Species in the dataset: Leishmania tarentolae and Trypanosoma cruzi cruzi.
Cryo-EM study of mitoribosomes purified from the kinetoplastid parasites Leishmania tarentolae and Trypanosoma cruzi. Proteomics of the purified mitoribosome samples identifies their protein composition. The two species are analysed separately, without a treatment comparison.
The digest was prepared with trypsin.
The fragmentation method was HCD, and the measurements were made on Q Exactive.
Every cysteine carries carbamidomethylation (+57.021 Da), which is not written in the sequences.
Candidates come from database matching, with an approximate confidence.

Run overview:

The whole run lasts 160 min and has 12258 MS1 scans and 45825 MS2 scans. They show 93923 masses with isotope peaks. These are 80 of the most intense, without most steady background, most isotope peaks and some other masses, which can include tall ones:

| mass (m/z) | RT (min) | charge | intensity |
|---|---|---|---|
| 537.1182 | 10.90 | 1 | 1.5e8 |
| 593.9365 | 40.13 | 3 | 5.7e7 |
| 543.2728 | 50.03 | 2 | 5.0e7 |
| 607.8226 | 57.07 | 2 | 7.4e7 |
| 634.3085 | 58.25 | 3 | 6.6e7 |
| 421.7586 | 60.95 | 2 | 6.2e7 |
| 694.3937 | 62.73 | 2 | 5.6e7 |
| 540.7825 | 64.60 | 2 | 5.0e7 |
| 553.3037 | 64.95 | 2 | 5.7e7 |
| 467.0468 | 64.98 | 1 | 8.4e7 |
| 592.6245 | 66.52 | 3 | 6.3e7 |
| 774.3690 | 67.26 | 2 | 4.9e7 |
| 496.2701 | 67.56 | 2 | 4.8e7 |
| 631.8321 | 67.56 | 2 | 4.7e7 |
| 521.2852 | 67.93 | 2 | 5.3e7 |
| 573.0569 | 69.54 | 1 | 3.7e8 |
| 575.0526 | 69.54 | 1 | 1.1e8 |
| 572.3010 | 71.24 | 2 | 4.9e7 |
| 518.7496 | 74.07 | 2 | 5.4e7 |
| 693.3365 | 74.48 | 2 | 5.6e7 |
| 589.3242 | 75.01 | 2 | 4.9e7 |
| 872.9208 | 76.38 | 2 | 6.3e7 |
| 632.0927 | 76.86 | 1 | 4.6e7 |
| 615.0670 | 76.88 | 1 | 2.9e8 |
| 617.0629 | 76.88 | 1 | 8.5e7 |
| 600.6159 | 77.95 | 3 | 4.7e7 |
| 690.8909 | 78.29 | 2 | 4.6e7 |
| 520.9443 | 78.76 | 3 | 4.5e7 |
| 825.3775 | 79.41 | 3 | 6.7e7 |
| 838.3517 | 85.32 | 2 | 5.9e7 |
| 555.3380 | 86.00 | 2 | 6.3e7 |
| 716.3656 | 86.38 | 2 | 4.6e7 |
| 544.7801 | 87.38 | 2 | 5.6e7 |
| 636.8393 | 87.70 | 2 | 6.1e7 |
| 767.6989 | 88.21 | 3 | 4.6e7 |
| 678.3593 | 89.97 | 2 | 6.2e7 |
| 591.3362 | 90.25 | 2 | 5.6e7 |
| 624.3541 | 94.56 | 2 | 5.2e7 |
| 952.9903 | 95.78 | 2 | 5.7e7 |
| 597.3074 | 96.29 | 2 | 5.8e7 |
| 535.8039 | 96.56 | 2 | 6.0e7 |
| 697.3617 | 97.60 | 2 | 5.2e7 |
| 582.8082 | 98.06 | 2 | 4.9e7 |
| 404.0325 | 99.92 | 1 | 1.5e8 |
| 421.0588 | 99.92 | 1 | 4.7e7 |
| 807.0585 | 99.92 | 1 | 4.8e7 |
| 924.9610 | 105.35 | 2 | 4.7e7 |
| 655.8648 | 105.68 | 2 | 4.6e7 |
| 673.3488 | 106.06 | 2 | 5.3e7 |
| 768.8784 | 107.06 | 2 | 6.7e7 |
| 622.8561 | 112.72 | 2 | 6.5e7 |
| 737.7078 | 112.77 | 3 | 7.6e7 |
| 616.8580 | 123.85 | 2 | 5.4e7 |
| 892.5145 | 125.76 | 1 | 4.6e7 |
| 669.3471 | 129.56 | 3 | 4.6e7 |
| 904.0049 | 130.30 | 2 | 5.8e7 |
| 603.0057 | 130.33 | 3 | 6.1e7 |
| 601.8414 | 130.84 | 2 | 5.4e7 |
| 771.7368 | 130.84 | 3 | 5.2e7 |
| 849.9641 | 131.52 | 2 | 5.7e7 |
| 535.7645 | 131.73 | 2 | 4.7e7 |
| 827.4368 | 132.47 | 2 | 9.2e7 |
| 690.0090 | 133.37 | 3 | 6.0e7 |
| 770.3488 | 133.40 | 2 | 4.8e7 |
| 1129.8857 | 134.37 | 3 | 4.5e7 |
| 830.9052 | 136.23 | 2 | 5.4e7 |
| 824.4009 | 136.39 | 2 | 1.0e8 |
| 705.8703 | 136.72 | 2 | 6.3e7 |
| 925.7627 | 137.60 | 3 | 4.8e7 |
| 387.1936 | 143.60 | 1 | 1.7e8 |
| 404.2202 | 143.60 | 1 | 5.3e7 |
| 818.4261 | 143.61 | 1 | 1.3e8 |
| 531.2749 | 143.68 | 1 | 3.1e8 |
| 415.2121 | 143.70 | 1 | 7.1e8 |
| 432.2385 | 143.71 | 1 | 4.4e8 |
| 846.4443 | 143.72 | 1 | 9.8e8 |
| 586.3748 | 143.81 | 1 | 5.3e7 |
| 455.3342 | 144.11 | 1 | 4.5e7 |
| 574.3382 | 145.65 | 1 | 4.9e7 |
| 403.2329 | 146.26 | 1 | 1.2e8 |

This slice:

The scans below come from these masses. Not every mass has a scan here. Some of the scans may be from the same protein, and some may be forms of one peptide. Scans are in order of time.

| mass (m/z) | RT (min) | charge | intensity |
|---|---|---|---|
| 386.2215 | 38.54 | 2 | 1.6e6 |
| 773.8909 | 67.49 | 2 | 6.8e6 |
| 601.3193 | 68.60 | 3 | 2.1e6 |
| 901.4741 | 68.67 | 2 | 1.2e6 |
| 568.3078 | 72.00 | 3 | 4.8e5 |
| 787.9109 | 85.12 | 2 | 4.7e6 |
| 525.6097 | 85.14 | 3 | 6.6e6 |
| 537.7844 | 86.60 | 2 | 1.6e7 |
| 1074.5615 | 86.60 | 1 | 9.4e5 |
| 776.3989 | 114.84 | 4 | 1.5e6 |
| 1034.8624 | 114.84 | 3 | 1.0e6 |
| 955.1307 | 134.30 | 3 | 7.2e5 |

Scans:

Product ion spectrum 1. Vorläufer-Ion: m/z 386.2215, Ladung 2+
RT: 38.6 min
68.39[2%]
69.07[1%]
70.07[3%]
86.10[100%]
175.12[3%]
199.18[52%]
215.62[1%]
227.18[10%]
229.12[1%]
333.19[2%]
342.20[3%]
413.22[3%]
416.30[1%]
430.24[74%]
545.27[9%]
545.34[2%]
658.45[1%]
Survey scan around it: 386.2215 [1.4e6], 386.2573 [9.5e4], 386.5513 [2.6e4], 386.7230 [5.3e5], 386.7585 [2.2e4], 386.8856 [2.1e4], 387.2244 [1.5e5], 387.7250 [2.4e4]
Assignments: 70.07 Imm-P, 86.10 Imm-L/I, 175.12 y1, 199.18 a2, 215.62 y4²⁺, 227.18 b2, 229.12 int. ID, 333.19 y3, 342.20 b3, 413.22 y4-NH3, 430.24 y4, 545.27 y5
Peptide: LIDPGTR
Probability: 70%
Close rivals: none of these [30%]

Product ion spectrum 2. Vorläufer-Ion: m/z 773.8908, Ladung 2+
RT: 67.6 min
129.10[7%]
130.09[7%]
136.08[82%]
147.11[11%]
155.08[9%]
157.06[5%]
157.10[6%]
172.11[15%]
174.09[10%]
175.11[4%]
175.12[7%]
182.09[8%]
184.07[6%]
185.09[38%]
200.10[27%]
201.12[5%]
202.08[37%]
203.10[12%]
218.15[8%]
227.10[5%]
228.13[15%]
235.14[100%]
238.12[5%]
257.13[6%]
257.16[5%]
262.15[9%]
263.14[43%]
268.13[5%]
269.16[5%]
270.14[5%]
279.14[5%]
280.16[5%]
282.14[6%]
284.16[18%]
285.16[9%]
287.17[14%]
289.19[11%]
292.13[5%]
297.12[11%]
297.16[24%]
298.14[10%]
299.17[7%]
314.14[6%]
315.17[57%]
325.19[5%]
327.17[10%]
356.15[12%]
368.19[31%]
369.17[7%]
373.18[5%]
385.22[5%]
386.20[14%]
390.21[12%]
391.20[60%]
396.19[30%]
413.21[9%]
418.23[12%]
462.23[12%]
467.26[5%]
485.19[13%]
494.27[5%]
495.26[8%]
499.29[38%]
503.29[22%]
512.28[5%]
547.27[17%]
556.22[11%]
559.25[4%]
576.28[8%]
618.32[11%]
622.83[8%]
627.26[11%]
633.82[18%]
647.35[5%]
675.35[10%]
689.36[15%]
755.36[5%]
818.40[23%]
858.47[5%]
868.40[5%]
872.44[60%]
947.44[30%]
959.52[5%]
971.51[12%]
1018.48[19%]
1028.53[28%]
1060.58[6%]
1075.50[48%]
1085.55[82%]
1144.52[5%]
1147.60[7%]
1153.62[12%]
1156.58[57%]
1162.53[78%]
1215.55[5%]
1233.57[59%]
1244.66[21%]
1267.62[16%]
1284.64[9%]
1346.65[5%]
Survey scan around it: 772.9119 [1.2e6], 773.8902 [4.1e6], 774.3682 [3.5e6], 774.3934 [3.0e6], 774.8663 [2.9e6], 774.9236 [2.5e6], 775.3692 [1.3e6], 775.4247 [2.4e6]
Assignments: 129.10 y1-H2O, 130.09 y1-NH3, 136.08 Imm-Y, 147.11 y1, 201.12 y2-NH3, 218.15 y2, 235.14 a2, 257.13 int. QAG, 263.14 b2, 285.16 int. AGGV, 289.19 y3, 299.17 int. VQA, 314.14 int. QAGG, 356.15 int. PEE, 373.18 b3-H2O, 391.20 b3, 418.23 y4, 462.23 b4, 485.19 int. PEEE, 547.27 y5, 556.22 int. PEEEA, 559.25 b6-NH3, 576.28 b6, 627.26 int. PEEEAA, 633.82 y13-H2O²⁺, 647.35 a7, 675.35 b7, 755.36 y7-H2O, 872.44 y8, 971.51 y9, 1028.53 y10, 1085.55 y11, 1156.58 y12, 1267.62 y13-NH3, 1284.64 y13
Peptide: YVQAGGVVPEEEAAK
Probability: 99%
Close rivals: none close
Likely also present: NSLASGAEEADIQSR (2+, m/z 774.37): 175.12 y1, 202.08 b2, 262.15 y2, 315.17 b3, 386.20 b4, 390.21 y3, 503.29 y4, 618.32 y5, 689.36 y6, 818.40 y7, 947.44 y8, 1018.48 y9, 1075.50 y10, 1162.53 y11, 1233.57 y12, 1346.65 y13

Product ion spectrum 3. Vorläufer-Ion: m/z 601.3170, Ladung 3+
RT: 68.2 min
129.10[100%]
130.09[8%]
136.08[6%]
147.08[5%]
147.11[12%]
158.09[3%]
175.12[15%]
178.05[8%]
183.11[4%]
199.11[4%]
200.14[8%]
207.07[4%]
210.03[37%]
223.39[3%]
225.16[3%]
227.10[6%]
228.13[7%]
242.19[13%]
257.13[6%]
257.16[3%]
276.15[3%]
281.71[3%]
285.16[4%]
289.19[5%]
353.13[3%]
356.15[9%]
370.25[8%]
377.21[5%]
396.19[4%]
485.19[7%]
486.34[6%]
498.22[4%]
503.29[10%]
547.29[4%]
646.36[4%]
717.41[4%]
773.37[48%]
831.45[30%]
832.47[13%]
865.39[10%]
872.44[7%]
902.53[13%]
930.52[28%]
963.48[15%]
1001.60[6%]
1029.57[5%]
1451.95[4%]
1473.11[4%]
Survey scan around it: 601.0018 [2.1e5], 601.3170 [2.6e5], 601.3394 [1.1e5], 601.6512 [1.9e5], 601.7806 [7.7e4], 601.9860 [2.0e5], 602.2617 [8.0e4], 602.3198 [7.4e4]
Relative to scan 2, this peptide measures about 255.16 Da heavier. The peaks in common include that scan's y1, y3 and y8. Shifted by that mass: scan 2's b3 to 646.36 (b5 here), b4 to 717.41 (b6 here), b6 to 831.45 (b8 here), b7 to 930.52 (b9 here).
Assignments: 129.10 y1-H2O, 130.09 y1-NH3, 136.08 Imm-Y, 147.11 y1, 200.14 y2-H2O, 257.13 int. QAG, 285.16 int. AGGV, 289.19 y3, 356.15 int. PEE, 485.19 int. PEEE, 646.36 b5, 717.41 b6, 773.37 y7, 831.45 b8, 872.44 y8, 930.52 b9, 1029.57 b10
Peptide: VRYVQAGGVVPEEEAAK
Probability: 90%
Close rivals: none close

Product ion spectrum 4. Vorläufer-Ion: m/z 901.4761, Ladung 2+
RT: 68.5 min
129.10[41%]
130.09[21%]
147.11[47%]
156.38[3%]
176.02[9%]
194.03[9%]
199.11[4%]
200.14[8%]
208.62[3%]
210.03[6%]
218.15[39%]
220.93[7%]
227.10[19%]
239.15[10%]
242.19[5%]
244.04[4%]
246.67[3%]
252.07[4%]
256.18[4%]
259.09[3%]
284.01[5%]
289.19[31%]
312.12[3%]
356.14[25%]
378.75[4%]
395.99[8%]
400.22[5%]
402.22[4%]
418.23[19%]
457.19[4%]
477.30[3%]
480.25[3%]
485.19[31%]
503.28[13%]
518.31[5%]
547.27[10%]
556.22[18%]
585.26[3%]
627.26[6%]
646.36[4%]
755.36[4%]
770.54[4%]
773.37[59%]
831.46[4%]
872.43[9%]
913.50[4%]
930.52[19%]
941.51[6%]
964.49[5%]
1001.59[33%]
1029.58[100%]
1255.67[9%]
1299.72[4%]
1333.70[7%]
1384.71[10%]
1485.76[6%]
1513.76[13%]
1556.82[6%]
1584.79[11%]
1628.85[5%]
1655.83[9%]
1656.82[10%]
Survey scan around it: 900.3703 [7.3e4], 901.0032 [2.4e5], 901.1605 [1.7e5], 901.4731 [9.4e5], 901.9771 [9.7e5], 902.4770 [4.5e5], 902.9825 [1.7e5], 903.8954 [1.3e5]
Same neutral mass as scan 3, at another charge and at about the same time. The peaks in common include that scan's b5, b8, b9, b10, y1, y3, y7 and y8.
Assignments: 129.10 y1-H2O, 130.09 y1-NH3, 147.11 y1, 199.11 int. PE-CO, 200.14 y2-H2O, 218.15 y2, 227.10 int. PE, 239.15 b2-NH3, 256.18 b2, 259.09 int. EE, 289.19 y3, 356.14 int. PEE, 400.22 y4-H2O, 402.22 b3-NH3, 418.23 y4, 485.19 int. PEEE, 518.31 b4, 547.27 y5, 556.22 int. PEEEA, 627.26 int. PEEEAA, 646.36 b5, 755.36 y7-H2O, 773.37 y7, 831.46 b8, 872.43 y8, 930.52 b9, 1001.59 a10, 1029.58 b10, 1255.67 b12, 1384.71 b13, 1485.76 a14, 1513.76 b14, 1584.79 b15, 1655.83 b16, 1656.82 b16 13C
Peptide: VRYVQAGGVVPEEEAAK
Probability: 99%
Close rivals: none close

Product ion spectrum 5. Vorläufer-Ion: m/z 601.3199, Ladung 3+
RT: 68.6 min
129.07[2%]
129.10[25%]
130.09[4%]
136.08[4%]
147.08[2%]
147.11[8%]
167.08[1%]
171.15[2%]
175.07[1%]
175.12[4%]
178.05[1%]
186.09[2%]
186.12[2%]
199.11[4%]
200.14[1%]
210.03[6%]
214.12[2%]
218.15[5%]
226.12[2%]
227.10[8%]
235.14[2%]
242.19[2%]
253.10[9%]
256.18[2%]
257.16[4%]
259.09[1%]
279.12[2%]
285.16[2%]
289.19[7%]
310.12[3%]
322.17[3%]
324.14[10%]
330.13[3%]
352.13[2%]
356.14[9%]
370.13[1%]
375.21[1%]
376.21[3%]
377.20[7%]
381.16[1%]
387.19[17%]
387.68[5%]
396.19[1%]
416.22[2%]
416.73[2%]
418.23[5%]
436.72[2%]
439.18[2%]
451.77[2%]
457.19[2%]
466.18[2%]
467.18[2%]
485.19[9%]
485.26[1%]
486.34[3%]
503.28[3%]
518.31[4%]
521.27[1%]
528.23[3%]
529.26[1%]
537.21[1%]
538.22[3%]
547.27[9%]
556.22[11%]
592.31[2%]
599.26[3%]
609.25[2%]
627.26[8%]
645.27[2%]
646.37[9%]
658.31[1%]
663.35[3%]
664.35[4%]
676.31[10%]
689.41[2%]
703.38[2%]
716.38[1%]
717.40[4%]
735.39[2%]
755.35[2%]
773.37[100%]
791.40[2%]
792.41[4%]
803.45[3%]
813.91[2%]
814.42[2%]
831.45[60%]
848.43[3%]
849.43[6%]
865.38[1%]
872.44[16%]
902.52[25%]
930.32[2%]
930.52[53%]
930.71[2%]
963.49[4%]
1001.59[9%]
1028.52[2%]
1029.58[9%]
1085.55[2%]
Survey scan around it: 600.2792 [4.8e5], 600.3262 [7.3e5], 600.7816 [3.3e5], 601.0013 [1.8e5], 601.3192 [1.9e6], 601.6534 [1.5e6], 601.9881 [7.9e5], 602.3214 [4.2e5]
Same neutral mass as scan 4, in a different charge state and at about the same time. The peaks in common include scan 4's b10, y1, y2, y3, y4, y5, y7 and y8.
Assignments: 129.07 int. AG, 129.10 y1-H2O, 130.09 y1-NH3, 136.08 Imm-Y, 147.11 y1, 186.09 int. AGG, 199.11 int. PE-CO, 200.14 y2-H2O, 214.12 int. GGV, 218.15 y2, 227.10 int. PE, 256.18 b2, 259.09 int. EE, 285.16 int. AGGV, 289.19 y3, 330.13 int. EEA, 356.14 int. PEE, 387.19 y7²⁺, 416.22 b8²⁺, 416.73 b8²⁺ 13C, 418.23 y4, 436.72 y8²⁺, 485.19 int. PEEE, 518.31 b4, 529.26 y5-H2O, 547.27 y5, 556.22 int. PEEEA, 627.26 int. PEEEAA, 646.37 b5, 658.31 y6-H2O, 676.31 y6, 689.41 a6, 717.40 b6, 755.35 y7-H2O, 773.37 y7, 803.45 a8, 814.42 b8-NH3, 831.45 b8, 872.44 y8, 902.52 a9, 930.52 b9, 1001.59 a10, 1028.52 y10, 1029.58 b10, 1085.55 y11
Peptide: VRYVQAGGVVPEEEAAK
Probability: 99%
Close rivals: none close

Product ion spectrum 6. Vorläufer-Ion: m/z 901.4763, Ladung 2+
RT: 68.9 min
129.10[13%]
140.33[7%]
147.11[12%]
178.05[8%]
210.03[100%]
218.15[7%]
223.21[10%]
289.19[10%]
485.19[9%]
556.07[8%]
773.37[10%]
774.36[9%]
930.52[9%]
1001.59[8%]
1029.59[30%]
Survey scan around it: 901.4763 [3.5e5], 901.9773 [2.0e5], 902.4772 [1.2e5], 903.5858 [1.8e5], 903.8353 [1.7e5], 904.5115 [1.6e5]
The same neutral mass as scan 5, at another charge and at about the same time. Shared peaks include that scan's b9, b10, y1, y2, y3 and y7.
Assignments: 129.10 y1-H2O, 147.11 y1, 218.15 y2, 289.19 y3, 485.19 int. PEEE, 773.37 y7, 930.52 b9, 1001.59 a10, 1029.59 b10
Peptide: VRYVQAGGVVPEEEAAK
Probability: 90%
Close rivals: none close

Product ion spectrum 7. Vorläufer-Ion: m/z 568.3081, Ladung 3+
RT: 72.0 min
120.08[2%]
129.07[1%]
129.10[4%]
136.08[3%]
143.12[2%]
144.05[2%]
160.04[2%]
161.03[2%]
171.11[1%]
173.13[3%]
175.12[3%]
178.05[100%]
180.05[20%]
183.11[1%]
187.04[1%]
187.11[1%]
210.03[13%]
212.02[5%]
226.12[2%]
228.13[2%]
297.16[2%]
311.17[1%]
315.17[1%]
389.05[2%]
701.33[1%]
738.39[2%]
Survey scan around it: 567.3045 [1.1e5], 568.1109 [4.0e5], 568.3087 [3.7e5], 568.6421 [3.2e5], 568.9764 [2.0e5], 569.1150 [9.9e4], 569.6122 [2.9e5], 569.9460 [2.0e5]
Assignments: 129.07 b2, 129.10 y1-H2O, 228.13 b3, 297.16 b4-H2O, 315.17 b4, 738.39 y13²⁺
Peptide: AGVSISSIEADDRVRK
Probability: 60%
Close rivals: none of these [40%]

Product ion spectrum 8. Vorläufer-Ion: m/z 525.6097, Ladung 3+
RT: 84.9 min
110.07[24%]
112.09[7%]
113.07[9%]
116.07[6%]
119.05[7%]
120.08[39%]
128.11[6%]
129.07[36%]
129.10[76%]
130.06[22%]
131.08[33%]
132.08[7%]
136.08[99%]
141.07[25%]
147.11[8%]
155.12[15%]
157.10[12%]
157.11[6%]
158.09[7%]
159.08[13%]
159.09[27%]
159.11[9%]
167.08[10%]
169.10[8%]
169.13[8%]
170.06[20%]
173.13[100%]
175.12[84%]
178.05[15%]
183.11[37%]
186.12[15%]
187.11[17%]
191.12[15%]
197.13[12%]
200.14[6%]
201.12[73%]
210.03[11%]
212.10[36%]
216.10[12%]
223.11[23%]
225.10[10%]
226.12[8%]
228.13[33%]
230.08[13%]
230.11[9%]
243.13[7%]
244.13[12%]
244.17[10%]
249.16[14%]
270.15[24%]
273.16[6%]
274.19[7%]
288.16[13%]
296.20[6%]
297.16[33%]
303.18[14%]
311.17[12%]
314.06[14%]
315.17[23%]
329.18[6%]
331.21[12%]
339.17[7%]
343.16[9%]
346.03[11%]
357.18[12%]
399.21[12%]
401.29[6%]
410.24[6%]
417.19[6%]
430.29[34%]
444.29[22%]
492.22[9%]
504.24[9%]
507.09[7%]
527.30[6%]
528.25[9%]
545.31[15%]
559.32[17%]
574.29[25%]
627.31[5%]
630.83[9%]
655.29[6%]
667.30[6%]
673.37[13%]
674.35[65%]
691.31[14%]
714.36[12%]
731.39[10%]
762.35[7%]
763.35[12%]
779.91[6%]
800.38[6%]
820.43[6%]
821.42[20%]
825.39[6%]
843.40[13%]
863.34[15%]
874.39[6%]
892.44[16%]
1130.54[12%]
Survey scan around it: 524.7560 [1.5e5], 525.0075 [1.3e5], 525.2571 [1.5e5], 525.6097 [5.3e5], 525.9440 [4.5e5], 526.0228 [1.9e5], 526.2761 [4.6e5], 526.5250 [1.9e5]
Assignments: 112.09 Imm-R-NH3, 129.07 b2, 157.11 y1-H2O, 158.09 y1-NH3, 175.12 y1, 200.14 a3, 226.12 int. GVS-H2O, 228.13 b3, 244.13 int. GVS, 270.15 int. SIS-H2O, 273.16 y4²⁺, 274.19 y2, 288.16 int. SIS, 297.16 b4-H2O, 315.17 b4, 410.24 b5-H2O, 430.29 y3, 527.30 y4-H2O, 545.31 y4, 574.29 y10²⁺, 630.83 y11²⁺, 674.35 y12²⁺, 714.36 y6-NH3, 843.40 y7-NH3, 1130.54 y10-NH3
Peptide: AGVSISSIEADDRVR
Probability: 99%
Close rivals: none close

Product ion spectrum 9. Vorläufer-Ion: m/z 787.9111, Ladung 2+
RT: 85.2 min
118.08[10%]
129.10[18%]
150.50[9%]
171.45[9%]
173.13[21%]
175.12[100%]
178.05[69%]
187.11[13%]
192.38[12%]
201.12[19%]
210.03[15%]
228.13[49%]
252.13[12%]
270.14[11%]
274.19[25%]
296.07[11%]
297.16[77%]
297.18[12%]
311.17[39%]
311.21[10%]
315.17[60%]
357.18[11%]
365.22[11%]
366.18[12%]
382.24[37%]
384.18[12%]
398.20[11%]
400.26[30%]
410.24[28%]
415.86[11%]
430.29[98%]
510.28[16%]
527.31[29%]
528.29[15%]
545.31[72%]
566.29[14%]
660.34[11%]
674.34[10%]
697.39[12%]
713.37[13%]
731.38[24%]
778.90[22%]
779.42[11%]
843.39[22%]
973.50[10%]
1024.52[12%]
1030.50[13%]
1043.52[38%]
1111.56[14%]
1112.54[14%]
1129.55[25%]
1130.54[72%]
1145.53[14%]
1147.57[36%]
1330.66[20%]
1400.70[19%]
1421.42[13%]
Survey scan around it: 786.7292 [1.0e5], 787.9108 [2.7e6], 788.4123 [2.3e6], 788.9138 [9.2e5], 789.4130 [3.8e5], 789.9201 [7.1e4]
The same neutral mass as scan 8, in a different charge state and at about the same time. The peaks in common include that scan's b3, b4, y1, y2, y3, y4 and y12²⁺.
Assignments: 173.13 int. SI-CO, 175.12 y1, 187.11 int. VS, 201.12 int. SI, 228.13 b3, 274.19 y2, 297.16 b4-H2O, 315.17 b4, 410.24 b5-H2O, 430.29 y3, 527.31 y4-H2O, 528.29 y4-NH3, 545.31 y4, 660.34 y5, 674.34 y12²⁺, 697.39 b8-H2O, 713.37 y6-H2O, 731.38 y6, 778.90 prec-H2O²⁺, 843.39 y7-NH3, 973.50 y8, 1030.50 b11, 1043.52 y9-NH3, 1129.55 y10-H2O, 1130.54 y10-NH3, 1145.53 b12, 1147.57 y10, 1330.66 y12-NH3, 1400.70 b14
Peptide: AGVSISSIEADDRVR
Probability: 99%
Close rivals: none close

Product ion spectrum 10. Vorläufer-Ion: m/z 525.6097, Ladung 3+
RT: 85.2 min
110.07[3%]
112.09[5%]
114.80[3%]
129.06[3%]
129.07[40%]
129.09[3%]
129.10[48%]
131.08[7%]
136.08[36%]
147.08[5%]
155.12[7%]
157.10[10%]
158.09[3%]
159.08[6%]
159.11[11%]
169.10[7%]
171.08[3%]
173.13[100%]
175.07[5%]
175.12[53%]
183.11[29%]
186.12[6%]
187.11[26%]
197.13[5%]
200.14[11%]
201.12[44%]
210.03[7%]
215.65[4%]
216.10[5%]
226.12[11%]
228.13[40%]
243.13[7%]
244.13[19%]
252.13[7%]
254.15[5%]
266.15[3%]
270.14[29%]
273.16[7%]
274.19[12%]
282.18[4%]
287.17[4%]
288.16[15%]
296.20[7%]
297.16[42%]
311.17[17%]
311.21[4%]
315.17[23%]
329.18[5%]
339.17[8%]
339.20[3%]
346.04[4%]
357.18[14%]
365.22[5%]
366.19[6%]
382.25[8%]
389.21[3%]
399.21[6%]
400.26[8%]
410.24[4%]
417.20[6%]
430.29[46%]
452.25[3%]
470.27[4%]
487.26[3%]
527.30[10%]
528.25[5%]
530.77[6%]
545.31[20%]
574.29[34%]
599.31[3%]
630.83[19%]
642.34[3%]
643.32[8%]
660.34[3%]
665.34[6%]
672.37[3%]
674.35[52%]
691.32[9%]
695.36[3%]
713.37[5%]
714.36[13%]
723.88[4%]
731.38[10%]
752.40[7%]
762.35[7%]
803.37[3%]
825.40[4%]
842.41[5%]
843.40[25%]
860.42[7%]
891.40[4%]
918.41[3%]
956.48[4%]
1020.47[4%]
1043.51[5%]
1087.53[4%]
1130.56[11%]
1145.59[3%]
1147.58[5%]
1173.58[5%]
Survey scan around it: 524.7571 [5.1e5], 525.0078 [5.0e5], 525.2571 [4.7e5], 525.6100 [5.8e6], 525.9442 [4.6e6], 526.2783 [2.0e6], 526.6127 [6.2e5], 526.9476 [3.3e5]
The same precursor as scan 8 and at about the same time. Recurring here: that scan's y1, y2, y3, y4, y4²⁺, y10²⁺, y11²⁺ and y12²⁺.
Assignments: 112.09 Imm-R-NH3, 129.07 b2, 129.10 int. GV-CO, 147.08 int. SS-CO, 157.10 int. GV, 158.09 y1-NH3, 159.11 int. VS-CO, 169.10 int. VS-H2O, 173.13 int. SI-CO, 175.07 int. SS, 175.12 y1, 183.11 int. SI-H2O, 187.11 int. VS, 200.14 a3, 201.12 int. SI, 215.65 y3²⁺, 226.12 int. GVS-H2O, 228.13 b3, 243.13 int. IE, 244.13 int. GVS, 270.14 int. SIS-H2O, 273.16 y4²⁺, 274.19 y2, 287.17 a4, 288.16 int. SIS, 297.16 b4-H2O, 315.17 b4, 366.19 y6²⁺, 410.24 b5-H2O, 417.20 int. SSIE, 430.29 y3, 487.26 y8²⁺, 527.30 y4-H2O, 530.77 y9²⁺, 545.31 y4, 574.29 y10²⁺, 630.83 y11²⁺, 642.34 y5-H2O, 643.32 y5-NH3, 660.34 y5, 665.34 y12-H2O²⁺, 674.35 y12²⁺, 713.37 y6-H2O, 714.36 y6-NH3, 723.88 y13²⁺, 731.38 y6, 752.40 y14²⁺, 842.41 y7-H2O, 843.40 y7-NH3, 860.42 y7, 956.48 y8-NH3, 1043.51 y9-NH3, 1147.58 y10
Peptide: AGVSISSIEADDRVR
Probability: 99%
Close rivals: none close

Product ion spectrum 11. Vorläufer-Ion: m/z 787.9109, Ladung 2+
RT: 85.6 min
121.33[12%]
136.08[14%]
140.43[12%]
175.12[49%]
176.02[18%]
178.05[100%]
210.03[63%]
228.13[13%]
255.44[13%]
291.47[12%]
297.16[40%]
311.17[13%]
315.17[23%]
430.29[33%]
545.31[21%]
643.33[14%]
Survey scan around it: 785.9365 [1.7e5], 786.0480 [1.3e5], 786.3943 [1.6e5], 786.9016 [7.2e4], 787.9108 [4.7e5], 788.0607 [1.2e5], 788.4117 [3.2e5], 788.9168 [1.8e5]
Same neutral mass as scan 8, in a different charge state. Recurring here: scan 8's b3, b4, y1, y3 and y4.
Assignments: 175.12 y1, 228.13 b3, 297.16 b4-H2O, 315.17 b4, 430.29 y3, 545.31 y4
Peptide: AGVSISSIEADDRVR
Probability: 90%
Close rivals: none close

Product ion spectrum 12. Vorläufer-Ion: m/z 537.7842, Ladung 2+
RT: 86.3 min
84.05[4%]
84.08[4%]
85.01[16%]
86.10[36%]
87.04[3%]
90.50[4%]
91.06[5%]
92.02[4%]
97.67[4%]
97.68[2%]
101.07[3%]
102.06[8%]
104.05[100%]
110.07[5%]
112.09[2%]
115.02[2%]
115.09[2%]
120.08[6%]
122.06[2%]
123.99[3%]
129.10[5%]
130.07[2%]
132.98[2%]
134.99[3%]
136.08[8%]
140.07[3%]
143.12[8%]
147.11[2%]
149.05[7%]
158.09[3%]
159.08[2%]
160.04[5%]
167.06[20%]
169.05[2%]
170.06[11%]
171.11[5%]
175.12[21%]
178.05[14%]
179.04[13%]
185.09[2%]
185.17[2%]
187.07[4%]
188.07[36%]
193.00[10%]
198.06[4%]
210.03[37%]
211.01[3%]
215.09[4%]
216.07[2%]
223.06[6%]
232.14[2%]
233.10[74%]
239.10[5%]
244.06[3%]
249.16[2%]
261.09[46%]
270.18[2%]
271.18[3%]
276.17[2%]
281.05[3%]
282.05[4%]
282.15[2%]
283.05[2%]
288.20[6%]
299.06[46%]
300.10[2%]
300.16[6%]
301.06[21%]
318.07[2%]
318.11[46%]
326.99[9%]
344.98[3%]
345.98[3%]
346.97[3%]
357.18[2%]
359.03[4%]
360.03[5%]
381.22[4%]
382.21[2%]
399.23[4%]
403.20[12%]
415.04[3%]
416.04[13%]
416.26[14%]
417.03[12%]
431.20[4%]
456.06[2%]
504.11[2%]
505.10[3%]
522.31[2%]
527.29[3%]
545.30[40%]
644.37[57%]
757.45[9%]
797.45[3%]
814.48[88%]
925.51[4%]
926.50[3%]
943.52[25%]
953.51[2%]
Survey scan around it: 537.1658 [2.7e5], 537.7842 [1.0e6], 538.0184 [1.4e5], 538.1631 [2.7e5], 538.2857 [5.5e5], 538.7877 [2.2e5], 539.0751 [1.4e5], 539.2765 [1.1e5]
Assignments: 84.05 Imm-E-H2O, 86.10 Imm-L/I, 101.07 Imm-Q, 102.06 Imm-E, 104.05 Imm-M, 112.09 Imm-R-NH3, 143.12 int. GL-CO, 158.09 y1-NH3, 159.08 int. EG-CO, 171.11 int. GL, 175.12 y1, 187.07 int. EG, 233.10 a2, 261.09 b2, 270.18 int. GLV, 271.18 y2-NH3, 282.15 int. EGL-H2O, 288.20 y2, 300.10 b3-H2O, 300.16 int. EGL, 318.11 b3, 357.18 int. VEQ, 403.20 a4, 416.26 y3, 431.20 b4, 527.29 y4-H2O, 545.30 y4, 644.37 y5, 757.45 y6, 797.45 y7-NH3, 814.48 y7, 925.51 y8-H2O, 926.50 y8-NH3, 943.52 y8
Peptide: MEGLVEQLR
Probability: 99%
Close rivals: none close

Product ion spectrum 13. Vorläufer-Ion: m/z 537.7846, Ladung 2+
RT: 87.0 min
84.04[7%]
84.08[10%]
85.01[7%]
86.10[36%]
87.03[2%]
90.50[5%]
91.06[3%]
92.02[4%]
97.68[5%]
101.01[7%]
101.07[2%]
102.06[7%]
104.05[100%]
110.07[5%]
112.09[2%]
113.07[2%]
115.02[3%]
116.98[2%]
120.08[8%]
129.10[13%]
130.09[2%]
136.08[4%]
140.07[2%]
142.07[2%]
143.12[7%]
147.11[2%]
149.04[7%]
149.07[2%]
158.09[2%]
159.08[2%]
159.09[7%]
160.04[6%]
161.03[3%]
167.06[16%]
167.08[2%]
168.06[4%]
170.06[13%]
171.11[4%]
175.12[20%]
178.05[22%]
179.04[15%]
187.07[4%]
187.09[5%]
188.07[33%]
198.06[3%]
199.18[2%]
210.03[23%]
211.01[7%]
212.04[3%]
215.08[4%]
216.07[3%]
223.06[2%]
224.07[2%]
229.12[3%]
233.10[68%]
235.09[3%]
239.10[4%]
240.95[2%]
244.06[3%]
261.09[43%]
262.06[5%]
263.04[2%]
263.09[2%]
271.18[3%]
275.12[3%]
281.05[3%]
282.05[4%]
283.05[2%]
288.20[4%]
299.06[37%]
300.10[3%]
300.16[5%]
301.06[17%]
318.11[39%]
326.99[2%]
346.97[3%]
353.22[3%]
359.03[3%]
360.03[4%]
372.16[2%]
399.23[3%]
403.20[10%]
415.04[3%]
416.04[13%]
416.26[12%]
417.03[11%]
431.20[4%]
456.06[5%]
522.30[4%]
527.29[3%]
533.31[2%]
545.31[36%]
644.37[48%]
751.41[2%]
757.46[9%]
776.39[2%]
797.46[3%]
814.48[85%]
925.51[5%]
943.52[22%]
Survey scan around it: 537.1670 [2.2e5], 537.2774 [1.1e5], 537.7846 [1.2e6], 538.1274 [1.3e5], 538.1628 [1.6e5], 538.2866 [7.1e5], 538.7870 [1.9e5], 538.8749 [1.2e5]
The same precursor as scan 12. The peaks in common include that scan's y1, y2, y3, y4, y5, y6, y7 and y8.
Assignments: 84.04 Imm-E-H2O, 86.10 Imm-L/I, 101.07 Imm-Q, 102.06 Imm-E, 104.05 Imm-M, 112.09 Imm-R-NH3, 143.12 int. GL-CO, 158.09 y1-NH3, 159.08 int. EG-CO, 171.11 int. GL, 175.12 y1, 187.07 int. EG, 229.12 int. VE, 233.10 a2, 261.09 b2, 271.18 y2-NH3, 288.20 y2, 300.10 b3-H2O, 300.16 int. EGL, 318.11 b3, 403.20 a4, 416.26 y3, 431.20 b4, 527.29 y4-H2O, 545.31 y4, 644.37 y5, 757.46 y6, 797.46 y7-NH3, 814.48 y7, 925.51 y8-H2O, 943.52 y8
Peptide: MEGLVEQLR
Probability: 99%
Close rivals: none close

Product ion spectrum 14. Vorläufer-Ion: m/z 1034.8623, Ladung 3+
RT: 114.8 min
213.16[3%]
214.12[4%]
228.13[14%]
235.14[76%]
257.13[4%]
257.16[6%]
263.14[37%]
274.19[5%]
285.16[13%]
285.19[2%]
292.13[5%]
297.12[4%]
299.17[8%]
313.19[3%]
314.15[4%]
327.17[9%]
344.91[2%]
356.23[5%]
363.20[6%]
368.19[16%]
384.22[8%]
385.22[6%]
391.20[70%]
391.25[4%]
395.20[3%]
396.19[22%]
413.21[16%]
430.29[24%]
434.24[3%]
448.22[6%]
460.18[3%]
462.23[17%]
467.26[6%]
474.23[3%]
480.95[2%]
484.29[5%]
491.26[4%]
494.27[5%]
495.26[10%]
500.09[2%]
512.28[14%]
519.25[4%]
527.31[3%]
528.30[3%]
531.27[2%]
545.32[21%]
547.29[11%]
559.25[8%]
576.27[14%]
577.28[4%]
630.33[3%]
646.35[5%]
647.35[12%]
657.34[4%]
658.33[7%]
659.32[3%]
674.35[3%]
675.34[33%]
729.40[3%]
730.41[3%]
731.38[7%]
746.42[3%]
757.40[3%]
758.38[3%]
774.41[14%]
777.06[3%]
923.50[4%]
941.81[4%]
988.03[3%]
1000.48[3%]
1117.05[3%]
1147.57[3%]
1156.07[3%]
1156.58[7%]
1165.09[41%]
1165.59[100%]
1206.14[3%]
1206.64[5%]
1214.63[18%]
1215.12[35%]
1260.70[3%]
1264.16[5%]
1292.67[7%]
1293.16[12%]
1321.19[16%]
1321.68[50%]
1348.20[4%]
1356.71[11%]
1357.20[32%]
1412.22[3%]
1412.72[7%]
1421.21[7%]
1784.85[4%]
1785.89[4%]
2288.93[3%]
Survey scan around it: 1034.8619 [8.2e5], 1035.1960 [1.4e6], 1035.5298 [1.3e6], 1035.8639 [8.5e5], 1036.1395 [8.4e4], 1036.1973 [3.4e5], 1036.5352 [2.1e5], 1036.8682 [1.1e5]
Against scan 9, the neutral mass is about 1527.76 Da heavier. Shared peaks include scan 9's y2, y3, y4, y6, y10 and y12²⁺.
Assignments: 214.12 int. GGV, 228.13 int. VQ, 235.14 a2, 257.13 int. QAG, 257.16 y2-NH3, 263.14 b2, 274.19 y2, 285.16 int. AGGV, 299.17 int. VQA, 313.19 int. GGVV, 314.15 int. QAGG, 356.23 int. KAGV, 363.20 a3, 391.20 b3, 430.29 y3, 434.24 a4, 462.23 b4, 491.26 a5, 519.25 b5, 527.31 y4-H2O, 528.30 y4-NH3, 545.32 y4, 559.25 b6-NH3, 576.27 b6, 647.35 a7, 657.34 b7-H2O, 658.33 b7-NH3, 674.35 y12²⁺, 675.34 b7, 731.38 y6, 746.42 a8, 757.40 b8-NH3, 774.41 b8, 1147.57 y10, 1156.07 y22-H2O²⁺, 1156.58 y22-NH3²⁺, 1165.09 y22²⁺, 1165.59 y22²⁺ 13C, 1214.63 y23²⁺, 1215.12 y23²⁺ 13C, 1264.16 y24²⁺, 1292.67 y25²⁺, 1293.16 y25²⁺ 13C, 1321.19 y26²⁺, 1348.20 y27-NH3²⁺, 1356.71 y27²⁺, 1412.22 y28-NH3²⁺, 1412.72 y28-NH3²⁺ 13C
Peptide: YVQAGGVVPEEEAAKAGVSISSIEADDRVR
Probability: 90%
Close rivals: none close

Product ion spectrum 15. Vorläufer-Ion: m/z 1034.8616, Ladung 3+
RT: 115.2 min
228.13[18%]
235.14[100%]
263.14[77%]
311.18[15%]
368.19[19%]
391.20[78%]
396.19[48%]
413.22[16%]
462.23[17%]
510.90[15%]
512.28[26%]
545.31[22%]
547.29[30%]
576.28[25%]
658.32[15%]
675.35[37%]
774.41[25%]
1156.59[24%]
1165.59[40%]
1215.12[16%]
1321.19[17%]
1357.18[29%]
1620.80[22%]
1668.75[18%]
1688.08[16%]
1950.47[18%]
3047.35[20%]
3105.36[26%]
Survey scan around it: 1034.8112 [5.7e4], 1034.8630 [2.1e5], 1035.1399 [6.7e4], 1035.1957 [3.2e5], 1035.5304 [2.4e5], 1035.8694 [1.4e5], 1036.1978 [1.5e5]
The same precursor as scan 14 and at about the same time. Recurring here: that scan's b2, b3, b4, b6, b7, b8, y4 and y26²⁺.
Assignments: 228.13 int. VQ, 235.14 a2, 263.14 b2, 391.20 b3, 462.23 b4, 545.31 y4, 576.28 b6, 658.32 b7-NH3, 675.35 b7, 774.41 b8, 1321.19 y26²⁺
Peptide: YVQAGGVVPEEEAAKAGVSISSIEADDRVR
Probability: 60%
Close rivals: none of these [40%]

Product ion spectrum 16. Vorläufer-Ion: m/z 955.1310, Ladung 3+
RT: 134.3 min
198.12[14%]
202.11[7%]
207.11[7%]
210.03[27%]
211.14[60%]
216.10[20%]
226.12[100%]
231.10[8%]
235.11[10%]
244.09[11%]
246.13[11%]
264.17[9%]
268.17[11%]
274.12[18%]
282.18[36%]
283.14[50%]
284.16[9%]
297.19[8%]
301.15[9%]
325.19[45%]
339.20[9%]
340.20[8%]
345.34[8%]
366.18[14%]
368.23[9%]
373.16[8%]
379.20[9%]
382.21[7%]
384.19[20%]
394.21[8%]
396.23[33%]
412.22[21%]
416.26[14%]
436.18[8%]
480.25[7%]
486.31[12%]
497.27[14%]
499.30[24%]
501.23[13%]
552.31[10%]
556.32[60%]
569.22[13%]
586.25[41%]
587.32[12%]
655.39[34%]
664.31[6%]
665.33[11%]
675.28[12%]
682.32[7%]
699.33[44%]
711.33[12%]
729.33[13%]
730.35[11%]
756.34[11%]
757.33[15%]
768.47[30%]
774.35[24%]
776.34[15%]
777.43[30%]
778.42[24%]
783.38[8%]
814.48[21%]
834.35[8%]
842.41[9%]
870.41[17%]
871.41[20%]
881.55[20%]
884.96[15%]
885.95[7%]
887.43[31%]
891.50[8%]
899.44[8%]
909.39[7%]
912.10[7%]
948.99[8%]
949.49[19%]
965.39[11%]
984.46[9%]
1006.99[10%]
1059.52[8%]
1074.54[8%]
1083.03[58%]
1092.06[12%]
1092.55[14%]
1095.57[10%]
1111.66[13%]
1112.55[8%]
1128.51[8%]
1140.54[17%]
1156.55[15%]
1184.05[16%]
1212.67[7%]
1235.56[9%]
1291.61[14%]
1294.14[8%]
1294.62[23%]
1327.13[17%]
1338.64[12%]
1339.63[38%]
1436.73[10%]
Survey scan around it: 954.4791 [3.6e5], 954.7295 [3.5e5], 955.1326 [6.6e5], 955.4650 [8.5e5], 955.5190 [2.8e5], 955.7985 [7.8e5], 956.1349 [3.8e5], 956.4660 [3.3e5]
Assignments: 211.14 b2, 264.17 b3-H2O, 282.18 b3, 283.14 int. PAN, 368.23 a4, 379.20 b4-NH3, 384.19 int. PANT, 396.23 b4, 416.26 y3, 480.25 b5-NH3, 497.27 b5, 586.25 int. PANTSD, 682.32 b7-NH3, 699.33 b7, 814.48 y7, 1074.54 y9, 1083.03 y18²⁺, 1140.54 y19²⁺, 1184.05 y20²⁺, 1212.67 y10-H2O, 1291.61 y22²⁺, 1327.13 y23²⁺
Peptide: LPANTSDPTYQENMARMEGLVEQLR
Probability: 90%
Close rivals: none close
Likely also present: LGPLEYAHLTNLNTNTTELIVGPLNR (3+, m/z 955.18): 268.17 b3, 499.30 y4, 556.32 y5, 655.39 y6, 768.47 y7, 881.55 y8

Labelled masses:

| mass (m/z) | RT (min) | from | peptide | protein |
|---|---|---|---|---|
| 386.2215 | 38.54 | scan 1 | LIDPGTR (uncertain) | 3-methylcrotonoyl-coA carboxylase beta subunit, putative (A0A640KGP9), if the peptide is right |
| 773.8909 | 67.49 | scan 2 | YVQAGGVVPEEEAAK | 3-methylcrotonoyl-coA carboxylase beta subunit, putative (A0A640KGP9) |
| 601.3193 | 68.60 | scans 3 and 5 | VRYVQAGGVVPEEEAAK | 3-methylcrotonoyl-coA carboxylase beta subunit, putative (A0A640KGP9) |
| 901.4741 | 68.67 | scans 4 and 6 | VRYVQAGGVVPEEEAAK | 3-methylcrotonoyl-coA carboxylase beta subunit, putative (A0A640KGP9) |
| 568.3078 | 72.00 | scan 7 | AGVSISSIEADDRVRK (uncertain) | 3-methylcrotonoyl-coA carboxylase beta subunit, putative (A0A640KGP9), if the peptide is right |
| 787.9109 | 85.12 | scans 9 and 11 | AGVSISSIEADDRVR | 3-methylcrotonoyl-coA carboxylase beta subunit, putative (A0A640KGP9) |
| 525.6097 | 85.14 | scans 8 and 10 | AGVSISSIEADDRVR | 3-methylcrotonoyl-coA carboxylase beta subunit, putative (A0A640KGP9) |
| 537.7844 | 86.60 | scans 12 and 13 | MEGLVEQLR | 3-methylcrotonoyl-coA carboxylase beta subunit, putative (A0A640KGP9) |
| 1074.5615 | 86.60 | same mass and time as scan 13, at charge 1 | MEGLVEQLR | 3-methylcrotonoyl-coA carboxylase beta subunit, putative (A0A640KGP9) |
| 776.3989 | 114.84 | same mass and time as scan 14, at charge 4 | YVQAGGVVPEEEAAKAGVSISSIEADDRVR | 3-methylcrotonoyl-coA carboxylase beta subunit, putative (A0A640KGP9) |
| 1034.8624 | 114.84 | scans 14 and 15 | YVQAGGVVPEEEAAKAGVSISSIEADDRVR | 3-methylcrotonoyl-coA carboxylase beta subunit, putative (A0A640KGP9) |
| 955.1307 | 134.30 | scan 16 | LPANTSDPTYQENMARMEGLVEQLR | 3-methylcrotonoyl-coA carboxylase beta subunit, putative (A0A640KGP9) |

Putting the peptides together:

- Scans 2, 3, 4, 5, 6, 8, 9, 10, 11, 12, 13, 14 and 16: 6 peptides of 3-methylcrotonoyl-coA carboxylase beta subunit, putative (LtaPh_1106200, A0A640KGP9). These scans cover residues 155-179 and 182-213 of its 329 residues. Scans 1, 7 and 15 may belong here too.